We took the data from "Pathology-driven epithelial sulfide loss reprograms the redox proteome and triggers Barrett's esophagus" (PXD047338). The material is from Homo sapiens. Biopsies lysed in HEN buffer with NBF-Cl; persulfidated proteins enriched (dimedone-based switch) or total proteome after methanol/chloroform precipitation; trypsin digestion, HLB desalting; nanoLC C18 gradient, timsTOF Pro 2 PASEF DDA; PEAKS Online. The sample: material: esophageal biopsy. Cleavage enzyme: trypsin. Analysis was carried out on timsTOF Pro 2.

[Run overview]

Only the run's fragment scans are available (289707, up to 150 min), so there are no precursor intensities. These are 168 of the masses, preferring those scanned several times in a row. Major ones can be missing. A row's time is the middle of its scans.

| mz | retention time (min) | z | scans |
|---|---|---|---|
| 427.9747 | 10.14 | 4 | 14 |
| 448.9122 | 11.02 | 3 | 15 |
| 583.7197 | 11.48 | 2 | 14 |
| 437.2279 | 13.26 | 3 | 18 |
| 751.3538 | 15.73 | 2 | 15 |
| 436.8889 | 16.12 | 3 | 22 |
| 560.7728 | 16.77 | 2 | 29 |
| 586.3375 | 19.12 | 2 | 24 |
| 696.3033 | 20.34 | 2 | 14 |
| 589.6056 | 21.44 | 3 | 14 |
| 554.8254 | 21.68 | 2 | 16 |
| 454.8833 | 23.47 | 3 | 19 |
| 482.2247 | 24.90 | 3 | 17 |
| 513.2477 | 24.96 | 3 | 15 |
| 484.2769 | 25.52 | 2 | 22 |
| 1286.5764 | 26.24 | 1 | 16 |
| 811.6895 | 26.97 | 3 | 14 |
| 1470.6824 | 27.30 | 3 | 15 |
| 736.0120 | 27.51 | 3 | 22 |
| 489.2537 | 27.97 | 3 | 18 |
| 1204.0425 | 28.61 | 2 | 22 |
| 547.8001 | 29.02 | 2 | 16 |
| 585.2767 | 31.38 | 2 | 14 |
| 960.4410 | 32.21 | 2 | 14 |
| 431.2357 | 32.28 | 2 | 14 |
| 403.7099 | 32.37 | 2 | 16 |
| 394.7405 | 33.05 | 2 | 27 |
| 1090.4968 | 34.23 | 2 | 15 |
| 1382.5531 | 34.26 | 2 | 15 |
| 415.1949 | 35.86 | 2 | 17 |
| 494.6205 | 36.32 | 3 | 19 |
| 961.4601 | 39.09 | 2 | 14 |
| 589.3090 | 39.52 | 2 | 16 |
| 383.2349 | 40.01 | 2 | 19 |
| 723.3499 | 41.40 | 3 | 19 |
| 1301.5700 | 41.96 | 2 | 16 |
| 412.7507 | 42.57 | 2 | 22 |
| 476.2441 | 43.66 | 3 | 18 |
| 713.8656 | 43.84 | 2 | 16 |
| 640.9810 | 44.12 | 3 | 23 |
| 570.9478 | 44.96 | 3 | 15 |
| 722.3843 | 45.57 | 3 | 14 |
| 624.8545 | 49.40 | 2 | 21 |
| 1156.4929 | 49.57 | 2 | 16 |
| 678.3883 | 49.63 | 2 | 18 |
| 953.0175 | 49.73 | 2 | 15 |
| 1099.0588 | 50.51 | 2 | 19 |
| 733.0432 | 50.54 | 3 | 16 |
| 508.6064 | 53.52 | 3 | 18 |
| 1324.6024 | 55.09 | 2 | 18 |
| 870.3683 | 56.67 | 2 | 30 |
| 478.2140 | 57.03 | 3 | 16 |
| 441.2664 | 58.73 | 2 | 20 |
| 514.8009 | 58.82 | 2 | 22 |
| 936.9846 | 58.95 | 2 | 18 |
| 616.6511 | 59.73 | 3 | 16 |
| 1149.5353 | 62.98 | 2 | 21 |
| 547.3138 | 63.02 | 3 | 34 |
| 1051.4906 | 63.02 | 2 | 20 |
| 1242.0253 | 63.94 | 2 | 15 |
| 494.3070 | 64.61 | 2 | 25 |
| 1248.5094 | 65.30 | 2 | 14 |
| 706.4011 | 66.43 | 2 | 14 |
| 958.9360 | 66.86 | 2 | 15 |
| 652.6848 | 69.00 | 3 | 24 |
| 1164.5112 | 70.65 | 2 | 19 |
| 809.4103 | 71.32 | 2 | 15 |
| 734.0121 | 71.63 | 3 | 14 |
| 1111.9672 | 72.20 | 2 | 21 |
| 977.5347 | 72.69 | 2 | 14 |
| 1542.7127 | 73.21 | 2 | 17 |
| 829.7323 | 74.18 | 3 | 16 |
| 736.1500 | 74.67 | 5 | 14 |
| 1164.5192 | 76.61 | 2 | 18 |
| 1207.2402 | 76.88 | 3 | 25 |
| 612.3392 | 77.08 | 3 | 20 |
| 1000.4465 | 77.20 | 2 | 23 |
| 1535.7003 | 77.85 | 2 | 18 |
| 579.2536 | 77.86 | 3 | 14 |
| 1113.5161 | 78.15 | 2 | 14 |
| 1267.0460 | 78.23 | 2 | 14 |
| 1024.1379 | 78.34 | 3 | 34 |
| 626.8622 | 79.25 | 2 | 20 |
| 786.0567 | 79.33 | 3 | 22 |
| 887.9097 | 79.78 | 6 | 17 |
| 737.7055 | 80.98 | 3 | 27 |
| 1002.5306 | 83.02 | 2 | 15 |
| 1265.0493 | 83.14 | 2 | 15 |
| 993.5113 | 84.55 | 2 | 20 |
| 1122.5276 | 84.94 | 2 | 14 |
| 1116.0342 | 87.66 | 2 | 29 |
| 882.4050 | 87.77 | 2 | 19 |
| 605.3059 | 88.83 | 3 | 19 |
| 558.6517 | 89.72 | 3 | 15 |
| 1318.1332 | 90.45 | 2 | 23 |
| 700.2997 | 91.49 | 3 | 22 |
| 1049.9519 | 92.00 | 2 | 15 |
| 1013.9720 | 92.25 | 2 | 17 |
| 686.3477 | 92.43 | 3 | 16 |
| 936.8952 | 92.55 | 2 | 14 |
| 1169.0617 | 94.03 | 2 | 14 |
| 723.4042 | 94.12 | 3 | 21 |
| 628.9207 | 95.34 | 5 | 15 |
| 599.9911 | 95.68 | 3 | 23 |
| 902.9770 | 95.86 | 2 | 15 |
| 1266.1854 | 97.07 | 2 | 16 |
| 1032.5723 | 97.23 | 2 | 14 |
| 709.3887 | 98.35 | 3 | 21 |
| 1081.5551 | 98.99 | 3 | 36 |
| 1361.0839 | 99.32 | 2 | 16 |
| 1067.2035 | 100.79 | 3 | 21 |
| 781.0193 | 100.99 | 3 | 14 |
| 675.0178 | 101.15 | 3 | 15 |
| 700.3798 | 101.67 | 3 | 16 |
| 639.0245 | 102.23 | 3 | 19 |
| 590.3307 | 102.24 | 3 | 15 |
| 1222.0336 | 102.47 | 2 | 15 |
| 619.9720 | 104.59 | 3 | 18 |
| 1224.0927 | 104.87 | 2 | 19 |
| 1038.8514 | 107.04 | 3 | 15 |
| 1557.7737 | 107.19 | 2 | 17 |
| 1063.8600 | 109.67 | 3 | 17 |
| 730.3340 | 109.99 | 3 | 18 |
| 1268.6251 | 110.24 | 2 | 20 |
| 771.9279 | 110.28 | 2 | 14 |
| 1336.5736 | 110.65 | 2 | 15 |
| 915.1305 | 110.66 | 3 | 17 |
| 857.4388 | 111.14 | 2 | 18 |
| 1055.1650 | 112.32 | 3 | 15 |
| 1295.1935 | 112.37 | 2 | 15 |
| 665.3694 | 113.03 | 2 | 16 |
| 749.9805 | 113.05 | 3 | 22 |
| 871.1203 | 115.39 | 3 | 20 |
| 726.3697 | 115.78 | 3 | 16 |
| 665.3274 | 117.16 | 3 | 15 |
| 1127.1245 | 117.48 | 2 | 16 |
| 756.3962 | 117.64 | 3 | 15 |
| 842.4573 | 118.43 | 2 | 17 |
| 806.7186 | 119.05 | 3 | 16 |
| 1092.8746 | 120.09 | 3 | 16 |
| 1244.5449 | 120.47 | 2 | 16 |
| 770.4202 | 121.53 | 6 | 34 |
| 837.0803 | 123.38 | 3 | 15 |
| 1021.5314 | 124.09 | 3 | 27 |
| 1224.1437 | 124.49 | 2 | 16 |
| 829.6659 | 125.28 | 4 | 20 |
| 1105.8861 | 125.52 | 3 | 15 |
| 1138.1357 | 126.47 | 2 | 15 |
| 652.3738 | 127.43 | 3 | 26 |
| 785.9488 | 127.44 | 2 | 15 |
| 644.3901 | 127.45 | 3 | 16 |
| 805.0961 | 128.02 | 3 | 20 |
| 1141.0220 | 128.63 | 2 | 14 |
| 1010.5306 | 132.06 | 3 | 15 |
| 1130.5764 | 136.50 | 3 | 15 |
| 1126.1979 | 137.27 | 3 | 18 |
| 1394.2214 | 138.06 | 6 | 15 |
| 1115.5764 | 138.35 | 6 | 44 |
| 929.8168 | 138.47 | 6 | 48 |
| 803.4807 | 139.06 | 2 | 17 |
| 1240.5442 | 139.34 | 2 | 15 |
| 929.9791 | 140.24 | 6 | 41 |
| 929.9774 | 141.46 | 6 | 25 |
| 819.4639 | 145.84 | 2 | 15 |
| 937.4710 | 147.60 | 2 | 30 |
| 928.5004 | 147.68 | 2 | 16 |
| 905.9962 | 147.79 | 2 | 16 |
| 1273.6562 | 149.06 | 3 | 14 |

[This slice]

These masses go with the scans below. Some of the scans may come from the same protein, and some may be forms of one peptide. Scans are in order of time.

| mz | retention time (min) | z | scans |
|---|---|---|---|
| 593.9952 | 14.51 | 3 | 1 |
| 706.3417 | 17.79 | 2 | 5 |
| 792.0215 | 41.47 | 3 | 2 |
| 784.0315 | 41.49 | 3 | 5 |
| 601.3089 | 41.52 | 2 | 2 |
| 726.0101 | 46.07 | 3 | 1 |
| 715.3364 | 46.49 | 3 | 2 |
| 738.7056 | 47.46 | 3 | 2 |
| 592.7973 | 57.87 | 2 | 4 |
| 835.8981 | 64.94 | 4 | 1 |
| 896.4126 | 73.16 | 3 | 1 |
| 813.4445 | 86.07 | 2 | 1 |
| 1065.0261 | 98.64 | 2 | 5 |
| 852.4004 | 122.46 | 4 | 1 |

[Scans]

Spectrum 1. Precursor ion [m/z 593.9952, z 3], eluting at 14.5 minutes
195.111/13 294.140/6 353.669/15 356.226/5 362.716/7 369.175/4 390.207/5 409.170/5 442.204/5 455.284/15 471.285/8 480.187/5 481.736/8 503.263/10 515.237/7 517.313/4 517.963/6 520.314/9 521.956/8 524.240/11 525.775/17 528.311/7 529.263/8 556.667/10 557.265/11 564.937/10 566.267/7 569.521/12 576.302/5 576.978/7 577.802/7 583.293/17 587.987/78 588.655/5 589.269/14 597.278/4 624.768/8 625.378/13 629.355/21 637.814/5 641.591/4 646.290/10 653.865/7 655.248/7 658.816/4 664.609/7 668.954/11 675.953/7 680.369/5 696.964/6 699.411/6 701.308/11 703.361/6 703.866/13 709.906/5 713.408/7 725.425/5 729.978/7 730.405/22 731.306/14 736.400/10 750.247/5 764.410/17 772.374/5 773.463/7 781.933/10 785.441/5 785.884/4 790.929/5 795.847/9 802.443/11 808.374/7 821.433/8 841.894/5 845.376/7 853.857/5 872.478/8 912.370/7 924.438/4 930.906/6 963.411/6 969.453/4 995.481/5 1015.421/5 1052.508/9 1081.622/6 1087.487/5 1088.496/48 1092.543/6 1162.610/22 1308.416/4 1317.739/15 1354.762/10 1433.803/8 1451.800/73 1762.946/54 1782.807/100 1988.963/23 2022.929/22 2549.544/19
Peptide matches:
1) QAEPPKKEAATTGPQVK | 90%
Source protein: Zinc finger CCCH domain-containing protein 18 (ZC3H18, Q86VM9)
Annotation: 356.226: y3-H2O, 409.170: b4-NH3, 471.285: y4, 525.775: b10(2+), 528.311: y5, 576.302: b11(2+), 587.987: prec-H2O(3+), 629.355: y6, 703.866: b14(2+), 730.405: y7, 781.933: y15-H2O(2+), 790.929: y15(2+), 872.478: y9, 1354.762: y13, 1433.803: y14-H2O, 1451.800: y14

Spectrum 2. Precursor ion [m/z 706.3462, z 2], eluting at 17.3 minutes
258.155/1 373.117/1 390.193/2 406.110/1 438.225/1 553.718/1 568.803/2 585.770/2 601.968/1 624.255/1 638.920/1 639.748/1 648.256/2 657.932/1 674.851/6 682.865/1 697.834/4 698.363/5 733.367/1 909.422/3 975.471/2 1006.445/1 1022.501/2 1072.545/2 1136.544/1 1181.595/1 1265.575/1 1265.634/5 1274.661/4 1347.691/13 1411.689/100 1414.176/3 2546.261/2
Peptide matches:
1) HGKNPVM[+15.9949]ELNEK | 90%
Source protein: Interleukin enhancer-binding factor 3 (ILF3, Q12906)
Annotation: 390.193: y3, 697.834: prec-NH3(2+), 909.422: b8, 975.471: y8, 1022.501: b9, 1072.545: b10-CH4SO, 1136.544: b10, 1265.575: b11, 1274.661: y11, 1411.689: prec

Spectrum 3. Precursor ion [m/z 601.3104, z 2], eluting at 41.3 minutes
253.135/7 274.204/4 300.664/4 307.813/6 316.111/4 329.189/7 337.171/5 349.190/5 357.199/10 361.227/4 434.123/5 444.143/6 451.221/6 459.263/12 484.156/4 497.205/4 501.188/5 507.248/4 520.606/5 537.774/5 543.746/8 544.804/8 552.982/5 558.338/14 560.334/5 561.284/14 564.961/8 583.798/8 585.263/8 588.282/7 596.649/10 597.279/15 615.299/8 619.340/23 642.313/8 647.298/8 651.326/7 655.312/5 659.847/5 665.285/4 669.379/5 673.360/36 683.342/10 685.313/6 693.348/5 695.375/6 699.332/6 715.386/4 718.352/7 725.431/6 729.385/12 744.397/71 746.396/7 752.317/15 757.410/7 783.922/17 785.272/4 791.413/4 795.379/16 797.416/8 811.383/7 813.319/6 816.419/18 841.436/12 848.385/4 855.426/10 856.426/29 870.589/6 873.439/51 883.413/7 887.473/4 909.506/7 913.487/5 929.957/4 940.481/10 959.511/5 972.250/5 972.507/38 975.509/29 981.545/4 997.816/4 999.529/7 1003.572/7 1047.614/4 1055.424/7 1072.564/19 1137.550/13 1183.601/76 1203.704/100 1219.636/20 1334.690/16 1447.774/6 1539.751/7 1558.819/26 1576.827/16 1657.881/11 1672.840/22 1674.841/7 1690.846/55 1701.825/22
Peptide matches:
1) QTVEADVNGLR | 99%
Source protein: Keratin, type I cytoskeletal 16 (KRT16, P08779) (or a close relative), a common contaminant
Annotation: 316.111: EAD internal, 459.263: y4, 558.338: y5, 673.360: y6, 744.397: y7, 855.426: y8-H2O, 873.439: y8, 972.507: y9

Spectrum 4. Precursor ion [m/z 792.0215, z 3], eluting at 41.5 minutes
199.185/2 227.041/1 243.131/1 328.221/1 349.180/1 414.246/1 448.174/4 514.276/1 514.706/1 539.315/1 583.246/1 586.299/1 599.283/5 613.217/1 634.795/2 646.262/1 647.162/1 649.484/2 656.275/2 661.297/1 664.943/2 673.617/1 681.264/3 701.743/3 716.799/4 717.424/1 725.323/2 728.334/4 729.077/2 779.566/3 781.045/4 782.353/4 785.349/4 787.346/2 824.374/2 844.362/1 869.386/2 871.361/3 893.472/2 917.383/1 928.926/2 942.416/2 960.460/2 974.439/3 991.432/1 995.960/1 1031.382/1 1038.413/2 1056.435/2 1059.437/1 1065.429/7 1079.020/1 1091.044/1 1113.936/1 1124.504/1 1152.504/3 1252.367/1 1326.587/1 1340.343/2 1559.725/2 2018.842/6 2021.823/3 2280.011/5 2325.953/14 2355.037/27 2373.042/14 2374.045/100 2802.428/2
Peptide matches:
1) LLEGEDAHLSSQQASGQSYSSR and an aluminium ion in place of three protons (+23.958 Da), position not fixed by the fragments | 40%
Source protein: Keratin, type I cytoskeletal 16 (KRT16, P08779) (or a close relative), a common contaminant, if the peptide is right
Annotation: 328.221: a3, 349.180: y3, 599.283: y5, 673.617: y19(3+), 681.264: b6, 787.346: b15-NH3(2+), 824.374: b16(2+), 871.361: b8-H2O, 942.416: y9, 1065.429: y20-H2O(2+), 2018.842: y19, 2374.045: prec

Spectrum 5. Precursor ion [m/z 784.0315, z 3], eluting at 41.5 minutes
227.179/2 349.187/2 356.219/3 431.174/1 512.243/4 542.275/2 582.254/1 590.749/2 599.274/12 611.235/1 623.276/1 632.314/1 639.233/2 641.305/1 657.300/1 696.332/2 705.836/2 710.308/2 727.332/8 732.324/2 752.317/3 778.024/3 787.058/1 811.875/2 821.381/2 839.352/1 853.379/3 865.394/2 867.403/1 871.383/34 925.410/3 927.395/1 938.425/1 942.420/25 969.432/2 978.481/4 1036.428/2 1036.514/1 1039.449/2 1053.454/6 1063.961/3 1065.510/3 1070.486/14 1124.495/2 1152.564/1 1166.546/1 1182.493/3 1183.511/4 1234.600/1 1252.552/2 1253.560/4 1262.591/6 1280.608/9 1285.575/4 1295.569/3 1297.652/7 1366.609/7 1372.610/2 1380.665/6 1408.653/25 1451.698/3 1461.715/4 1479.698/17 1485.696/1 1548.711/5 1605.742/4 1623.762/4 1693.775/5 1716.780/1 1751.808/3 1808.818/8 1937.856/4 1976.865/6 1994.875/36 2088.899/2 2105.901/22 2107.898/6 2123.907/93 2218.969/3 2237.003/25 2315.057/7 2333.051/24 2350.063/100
Peptide matches:
1) LLEGEDAHLSSQQASGQSYSSR | 99%
Source protein: Keratin, type I cytoskeletal 16 (KRT16, P08779) (or a close relative), a common contaminant
Annotation: 227.179: b2, 349.187: y3, 356.219: b3, 512.243: y4, 542.275: b5, 582.254: y5-NH3, 599.274: y5, 657.300: b6, 696.332: b13-NH3(2+), 710.308: y6-NH3, 727.332: y6, 778.024: prec-H2O(3+), 811.875: y15(2+), 853.379: y8-H2O, 865.394: b8, 867.403: b17-H2O(2+), 871.383: y8, 925.410: y9-NH3, 942.420: y9, 969.432: y18(2+), 978.481: b9, 1053.454: y10-NH3, 1065.510: b10, 1070.486: y10, 1152.564: b11, 1262.591: b12-H2O, 1280.608: b12, 1285.575: y12, 1372.610: y13, 1380.665: a13, 1408.653: b13, 1451.698: a14, 1461.715: b14-H2O, 1479.698: b14, 1485.696: y14, 1548.711: b15-H2O, 1605.742: b16-H2O, 1623.762: b16, 1693.775: y16, 1751.808: b17, 1808.818: y17, 1937.856: y18, 1976.865: y19-H2O, 1994.875: y19, 2088.899: b20, 2105.901: y20-H2O, 2123.907: y20, 2218.969: y21-H2O, 2237.003: y21, 2350.063: prec

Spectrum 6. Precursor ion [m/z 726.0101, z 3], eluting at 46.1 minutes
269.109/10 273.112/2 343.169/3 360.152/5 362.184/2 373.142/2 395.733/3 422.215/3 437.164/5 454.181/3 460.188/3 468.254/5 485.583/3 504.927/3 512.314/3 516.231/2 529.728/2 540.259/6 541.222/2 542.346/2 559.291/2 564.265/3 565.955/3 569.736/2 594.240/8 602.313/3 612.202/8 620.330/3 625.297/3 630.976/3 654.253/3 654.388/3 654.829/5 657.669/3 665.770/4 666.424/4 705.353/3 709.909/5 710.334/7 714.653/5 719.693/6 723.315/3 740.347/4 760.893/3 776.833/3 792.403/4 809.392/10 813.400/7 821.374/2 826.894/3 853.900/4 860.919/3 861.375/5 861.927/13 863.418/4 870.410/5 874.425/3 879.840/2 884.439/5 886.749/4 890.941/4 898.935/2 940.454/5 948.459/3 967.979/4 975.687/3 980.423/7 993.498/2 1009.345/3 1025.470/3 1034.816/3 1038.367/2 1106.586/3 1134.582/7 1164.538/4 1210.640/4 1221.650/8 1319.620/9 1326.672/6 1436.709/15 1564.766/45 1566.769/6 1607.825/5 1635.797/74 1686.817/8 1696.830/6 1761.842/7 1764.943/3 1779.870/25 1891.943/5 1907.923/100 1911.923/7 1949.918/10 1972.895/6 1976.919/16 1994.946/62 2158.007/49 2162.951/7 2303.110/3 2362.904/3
Peptide matches:
1) RLLEGEDAHLSSQQASGQSY | 99%
Source protein: Keratin, type I cytoskeletal 16 (KRT16, P08779) (or a close relative), a common contaminant
Annotation: 269.109: y2, 360.152: SGQS internal, 437.164: y4-NH3, 512.314: b4, 541.222: y5, 559.291: b10-NH3(2+), 594.240: y6-H2O, 602.313: b11-H2O(2+), 654.829: b12(2+), 710.334: b13-NH3(2+), 809.392: b15-H2O(2+), 813.400: b7, 861.927: b16(2+), 884.439: b8, 1106.586: a10, 1134.582: b10, 1436.709: b13, 1564.766: b14, 1635.797: b15, 1761.842: b17-H2O, 1779.870: b17, 1907.923: b18, 1976.919: b19-H2O, 1994.946: b19

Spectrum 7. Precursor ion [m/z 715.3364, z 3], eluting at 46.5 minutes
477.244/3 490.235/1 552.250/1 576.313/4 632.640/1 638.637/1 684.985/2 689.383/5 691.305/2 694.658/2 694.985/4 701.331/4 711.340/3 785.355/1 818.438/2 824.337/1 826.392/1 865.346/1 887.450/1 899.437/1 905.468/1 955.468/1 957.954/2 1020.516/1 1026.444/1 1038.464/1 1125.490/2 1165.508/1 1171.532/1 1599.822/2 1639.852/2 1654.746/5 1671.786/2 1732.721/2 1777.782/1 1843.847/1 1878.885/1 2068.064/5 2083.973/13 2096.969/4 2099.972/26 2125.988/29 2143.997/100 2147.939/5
Peptide matches:
1) TEELNKEVASNSELVQSSR plus an aluminium ion in place of three protons (+23.958 Da), site not determined | 40%
Source protein: Keratin, type I cytoskeletal 16 (KRT16, P08779) (or a close relative), a common contaminant, if the peptide is right
Annotation: 477.244: y4, 576.313: y5, 689.383: y6, 818.438: y7, 887.450: y8-H2O, 905.468: y8, 1038.464: b9, 1125.490: b10, 1654.746: y15-NH3, 1671.786: y15, 2143.997: prec

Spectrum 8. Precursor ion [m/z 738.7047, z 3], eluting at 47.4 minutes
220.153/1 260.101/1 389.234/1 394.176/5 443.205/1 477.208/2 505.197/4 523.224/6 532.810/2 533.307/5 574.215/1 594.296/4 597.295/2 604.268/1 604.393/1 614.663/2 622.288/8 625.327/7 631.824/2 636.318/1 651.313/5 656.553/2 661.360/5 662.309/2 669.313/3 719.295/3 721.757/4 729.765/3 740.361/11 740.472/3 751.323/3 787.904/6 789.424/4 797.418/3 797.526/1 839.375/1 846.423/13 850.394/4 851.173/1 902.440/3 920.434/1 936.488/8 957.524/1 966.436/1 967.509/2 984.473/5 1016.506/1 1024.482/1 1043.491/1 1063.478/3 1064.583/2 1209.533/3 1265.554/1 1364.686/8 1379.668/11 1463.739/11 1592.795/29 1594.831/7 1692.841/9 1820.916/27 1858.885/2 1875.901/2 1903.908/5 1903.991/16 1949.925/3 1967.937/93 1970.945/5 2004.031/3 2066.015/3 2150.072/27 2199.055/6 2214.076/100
Peptide matches:
1) FVM[+15.9949]EVEVDGQKFQGAGSNKK | 90%
Source protein: Interleukin enhancer-binding factor 3 (ILF3, Q12906)
Annotation: 394.176: b3, 505.197: M[+15.9949]EVE internal, 523.224: b4, 533.307: y5, 594.296: a5, 604.268: b5-H2O, 622.288: b5, 625.327: y12(2+), 661.360: y7, 751.323: b6, 787.904: y15-H2O(2+), 789.424: y8, 846.423: y16(2+), 850.394: b7, 902.440: y17-NH3(2+), 936.488: y9, 984.473: y18(2+), 1064.583: y10, 1364.686: y13, 1463.739: y14, 1592.795: y15, 1820.916: y17, 1949.925: y18-H2O, 1967.937: y18, 2214.076: prec

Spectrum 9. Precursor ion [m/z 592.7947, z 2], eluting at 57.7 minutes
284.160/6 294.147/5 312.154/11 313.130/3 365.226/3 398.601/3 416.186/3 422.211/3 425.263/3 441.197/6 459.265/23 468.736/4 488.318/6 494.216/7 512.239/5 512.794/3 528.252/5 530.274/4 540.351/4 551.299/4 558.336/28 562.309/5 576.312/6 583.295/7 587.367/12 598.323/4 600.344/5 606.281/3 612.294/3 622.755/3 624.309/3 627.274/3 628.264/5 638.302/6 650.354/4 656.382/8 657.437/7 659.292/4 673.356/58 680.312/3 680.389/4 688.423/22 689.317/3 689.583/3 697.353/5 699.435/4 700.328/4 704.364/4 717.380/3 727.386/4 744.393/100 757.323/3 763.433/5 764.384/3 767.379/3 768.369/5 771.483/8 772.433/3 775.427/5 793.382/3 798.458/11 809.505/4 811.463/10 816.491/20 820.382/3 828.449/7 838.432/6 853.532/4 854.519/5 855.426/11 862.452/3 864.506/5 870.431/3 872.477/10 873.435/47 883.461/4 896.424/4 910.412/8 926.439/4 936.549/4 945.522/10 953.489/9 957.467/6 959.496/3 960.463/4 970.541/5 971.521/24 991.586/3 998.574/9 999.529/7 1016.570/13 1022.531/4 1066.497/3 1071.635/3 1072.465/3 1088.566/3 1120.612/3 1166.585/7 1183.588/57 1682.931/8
Relative to scan 3, the neutral mass is about 17.03 Da lighter. Recurring here: scan 3's y4, y5, y6, y7 and y8.
Peptide matches:
1) [-17.0265]-QTVEADVNGLR | 99%
Source protein: Keratin, type I cytoskeletal 16 (KRT16, P08779) (or a close relative), a common contaminant
Annotation: 284.160: a3, 294.147: b3-H2O, 312.154: b3, 441.197: b4, 459.265: y4, 494.216: b5-H2O, 512.239: b5, 558.336: y5, 627.274: b6, 673.356: y6, 727.386: y7-NH3, 744.393: y7, 855.426: y8-H2O, 873.435: y8

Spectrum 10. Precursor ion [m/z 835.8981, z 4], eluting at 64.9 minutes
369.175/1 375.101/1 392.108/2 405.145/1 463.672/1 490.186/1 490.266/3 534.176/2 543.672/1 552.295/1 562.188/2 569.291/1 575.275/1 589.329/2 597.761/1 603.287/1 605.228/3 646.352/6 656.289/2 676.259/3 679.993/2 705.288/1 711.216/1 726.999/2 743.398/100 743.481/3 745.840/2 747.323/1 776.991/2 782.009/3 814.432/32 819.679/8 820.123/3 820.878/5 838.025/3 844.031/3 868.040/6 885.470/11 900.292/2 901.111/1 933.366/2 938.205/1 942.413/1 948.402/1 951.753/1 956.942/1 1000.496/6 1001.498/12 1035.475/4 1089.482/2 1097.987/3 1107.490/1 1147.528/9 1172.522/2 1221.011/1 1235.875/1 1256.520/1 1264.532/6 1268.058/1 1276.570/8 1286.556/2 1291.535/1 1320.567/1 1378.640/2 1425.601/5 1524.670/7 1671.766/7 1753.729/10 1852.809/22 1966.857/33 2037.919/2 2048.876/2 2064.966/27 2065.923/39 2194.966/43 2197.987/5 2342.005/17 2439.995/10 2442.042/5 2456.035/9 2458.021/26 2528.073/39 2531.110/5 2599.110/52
Peptide matches:
1) NHEEEMLALR[+14.0157]GQTGGDVNVEM[+15.9949]DAAPGVDLSR | 10%
2) NHEEEMLALRGQTGGD[+14.0157]VNVEM[+15.9949]DAAPGVDLSR | 5%
3) NHE[+14.0157]EEMLALRGQTGGDVNVEM[+15.9949]DAAPGVDLSR | 5%
4) NHEE[+14.0157]EMLALRGQTGGDVNVEM[+15.9949]DAAPGVDLSR | 5%
Localization is not certain.
Source protein: Keratin, type I cytoskeletal 16 (KRT16, P08779) (or a close relative), a common contaminant, if the peptide is right
Annotation under the best match: 369.175: PGVD internal, 392.108: EM[+15.9949]D internal, 569.291: PGVDLS internal, 589.329: y5, 646.352: y6, 743.398: y7, 814.432: y8, 885.470: y9, 1000.496: y10, 1147.528: y11, 1276.570: y12, 2064.966: b19, 2456.035: b22

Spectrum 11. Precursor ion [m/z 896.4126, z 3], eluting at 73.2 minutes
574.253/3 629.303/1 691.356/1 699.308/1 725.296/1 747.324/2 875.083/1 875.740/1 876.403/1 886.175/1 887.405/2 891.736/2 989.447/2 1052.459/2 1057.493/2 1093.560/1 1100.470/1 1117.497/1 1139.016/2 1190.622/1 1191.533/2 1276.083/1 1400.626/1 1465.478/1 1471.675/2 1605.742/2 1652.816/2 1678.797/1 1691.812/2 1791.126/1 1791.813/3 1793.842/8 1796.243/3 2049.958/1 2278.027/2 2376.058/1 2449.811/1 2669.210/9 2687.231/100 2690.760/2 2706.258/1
Peptide matches:
1) HSSVYPTQEELEAVQNM[+15.9949]VSHTER | 90%
Source protein: Interleukin enhancer-binding factor 3 (ILF3, Q12906)
Annotation: 574.253: b5, 629.303: y5, 875.083: prec-CH4SO(3+), 989.447: y8, 1057.493: y18(2+), 1100.470: y9-NH3, 1117.497: y9, 1139.016: y19(2+), 1400.626: b12, 1471.675: b13, 2687.231: prec

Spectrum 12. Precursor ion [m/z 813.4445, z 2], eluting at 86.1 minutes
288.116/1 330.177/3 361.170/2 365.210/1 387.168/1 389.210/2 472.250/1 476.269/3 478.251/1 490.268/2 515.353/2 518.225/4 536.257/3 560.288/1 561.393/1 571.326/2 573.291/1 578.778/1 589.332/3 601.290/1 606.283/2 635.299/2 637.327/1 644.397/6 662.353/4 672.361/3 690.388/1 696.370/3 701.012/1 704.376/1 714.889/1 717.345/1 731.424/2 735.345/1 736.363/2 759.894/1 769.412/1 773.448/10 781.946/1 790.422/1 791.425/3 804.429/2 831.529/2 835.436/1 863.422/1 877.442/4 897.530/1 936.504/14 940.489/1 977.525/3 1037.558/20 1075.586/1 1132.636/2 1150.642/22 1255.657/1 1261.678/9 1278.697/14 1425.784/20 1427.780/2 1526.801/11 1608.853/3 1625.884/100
Peptide matches:
1) VTFQLTYEEVLKR | 99%
Source protein: Inter-alpha-trypsin inhibitor heavy chain H1 (ITIH1, P19827)
Annotation: 330.177: b3-H2O, 571.326: b5-H2O, 589.332: b5, 644.397: y5, 672.361: b6-H2O, 690.388: b6, 704.376: y11-H2O(2+), 773.448: y6, 804.429: prec-H2O(2+), 835.436: b7-H2O, 936.504: y7, 1037.558: y8, 1132.636: y9-H2O, 1150.642: y9, 1261.678: y10-NH3, 1278.697: y10, 1425.784: y11, 1526.801: y12, 1625.884: prec

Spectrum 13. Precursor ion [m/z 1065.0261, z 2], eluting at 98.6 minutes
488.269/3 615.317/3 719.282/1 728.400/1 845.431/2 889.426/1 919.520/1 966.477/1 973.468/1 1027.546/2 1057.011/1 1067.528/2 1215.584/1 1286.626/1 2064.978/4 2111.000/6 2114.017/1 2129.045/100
Peptide matches:
1) TPM[+15.9949]GIVLDALEQQEEGINR | 90%
Source protein: PRA1 family protein 3 (ARL6IP5, O75915)
Annotation: 615.317: b6, 728.400: b7, 973.468: y8, 1027.546: b10, 1215.584: y10, 1286.626: y11, 2129.045: prec

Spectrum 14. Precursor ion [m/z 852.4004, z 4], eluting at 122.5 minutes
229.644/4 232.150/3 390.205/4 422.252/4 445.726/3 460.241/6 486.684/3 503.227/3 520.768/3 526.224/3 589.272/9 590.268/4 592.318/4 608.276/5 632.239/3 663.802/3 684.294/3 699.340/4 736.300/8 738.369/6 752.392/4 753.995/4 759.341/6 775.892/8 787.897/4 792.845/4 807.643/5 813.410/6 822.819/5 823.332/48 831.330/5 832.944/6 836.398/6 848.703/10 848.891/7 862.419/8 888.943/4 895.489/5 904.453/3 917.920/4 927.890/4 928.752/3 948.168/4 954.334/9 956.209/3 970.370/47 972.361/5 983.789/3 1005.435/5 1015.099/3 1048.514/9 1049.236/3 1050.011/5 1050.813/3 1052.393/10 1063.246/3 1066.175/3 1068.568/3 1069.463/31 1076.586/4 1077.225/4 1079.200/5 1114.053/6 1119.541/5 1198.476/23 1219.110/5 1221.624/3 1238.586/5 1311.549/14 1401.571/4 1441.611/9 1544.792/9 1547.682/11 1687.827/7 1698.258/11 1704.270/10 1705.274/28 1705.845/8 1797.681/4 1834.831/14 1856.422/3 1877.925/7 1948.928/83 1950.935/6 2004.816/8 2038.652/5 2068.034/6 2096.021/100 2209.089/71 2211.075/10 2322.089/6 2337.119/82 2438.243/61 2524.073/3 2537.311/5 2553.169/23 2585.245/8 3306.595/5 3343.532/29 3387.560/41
Peptide matches:
1) GRFPLYNLGFGHNVDFNFLEVM[+15.9949]SM[+15.9949]ENNGR | 90%
Source protein: Inter-alpha-trypsin inhibitor heavy chain H1 (ITIH1, P19827)
Annotation: 526.224: y9-H2O(2+), 589.272: y5, 699.340: b18(3+), 736.300: y6, 823.332: y7, 836.398: prec-CH4SO(4+), 970.370: y8, 983.789: y25(3+), 1005.435: y9-CH4SO, 1048.514: b18(2+), 1052.393: y9-NH3, 1198.476: y10, 1219.110: b21(2+), 1311.549: y11, 1441.611: y12-NH3, 1687.827: b15, 1948.928: b17, 2096.021: b18, 2209.089: b19

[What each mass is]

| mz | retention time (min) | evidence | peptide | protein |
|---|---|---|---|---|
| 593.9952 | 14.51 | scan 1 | QAEPPKKEAATTGPQVK | ZC3H18 |
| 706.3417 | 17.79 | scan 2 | HGKNPVM[+15.9949]ELNEK | ILF3 |
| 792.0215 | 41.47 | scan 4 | LLEGEDAHLSSQQASGQSYSSR with an aluminium ion in place of three protons (+23.958 Da) (unlocalised) (only a guess) | KRT16 (or a close relative), a contaminant, if the peptide is right |
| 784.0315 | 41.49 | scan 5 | LLEGEDAHLSSQQASGQSYSSR | KRT16 (or a close relative), a contaminant |
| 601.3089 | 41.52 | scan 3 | QTVEADVNGLR | KRT16 (or a close relative), a contaminant |
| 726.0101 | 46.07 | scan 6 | RLLEGEDAHLSSQQASGQSY | KRT16 (or a close relative), a contaminant |
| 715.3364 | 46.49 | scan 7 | TEELNKEVASNSELVQSSR with an aluminium ion in place of three protons (+23.958 Da); the site is not settled (only a guess) | KRT16 (or a close relative), a contaminant, if the peptide is right |
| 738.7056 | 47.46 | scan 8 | FVM[+15.9949]EVEVDGQKFQGAGSNKK | ILF3 |
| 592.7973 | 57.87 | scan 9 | [-17.0265]-QTVEADVNGLR | KRT16 (or a close relative), a contaminant |
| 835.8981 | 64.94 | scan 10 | NHEEEMLALR[+14.0157]GQTGGDVNVEM[+15.9949]DAAPGVDLSR (only a guess) | KRT16 (or a close relative), a contaminant, if the peptide is right |
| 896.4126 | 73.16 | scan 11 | HSSVYPTQEELEAVQNM[+15.9949]VSHTER | ILF3 |
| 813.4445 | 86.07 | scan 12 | VTFQLTYEEVLKR | ITIH1 |
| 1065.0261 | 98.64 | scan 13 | TPM[+15.9949]GIVLDALEQQEEGINR | ARL6IP5 |
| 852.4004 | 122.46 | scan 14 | GRFPLYNLGFGHNVDFNFLEVM[+15.9949]SM[+15.9949]ENNGR | ITIH1 |

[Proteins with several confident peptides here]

- Scans 2, 8 and 11: 3 peptides of Interleukin enhancer-binding factor 3 (ILF3, Q12906). These scans cover residues 18-40, 524-535 and 555-574 of its 894 residues.
- Scans 3, 5, 6 and 9: 3 peptides of Keratin, type I cytoskeletal 16 (KRT16, P08779), a common contaminant. These scans cover residues 214-224 and 419-441 of its 473 residues. Scans 4, 7 and 10 may belong here too.
- Scans 12 and 14: 2 peptides of Inter-alpha-trypsin inhibitor heavy chain H1 (ITIH1, P19827). These scans cover residues 158-170 and 426-454 of its 911 residues.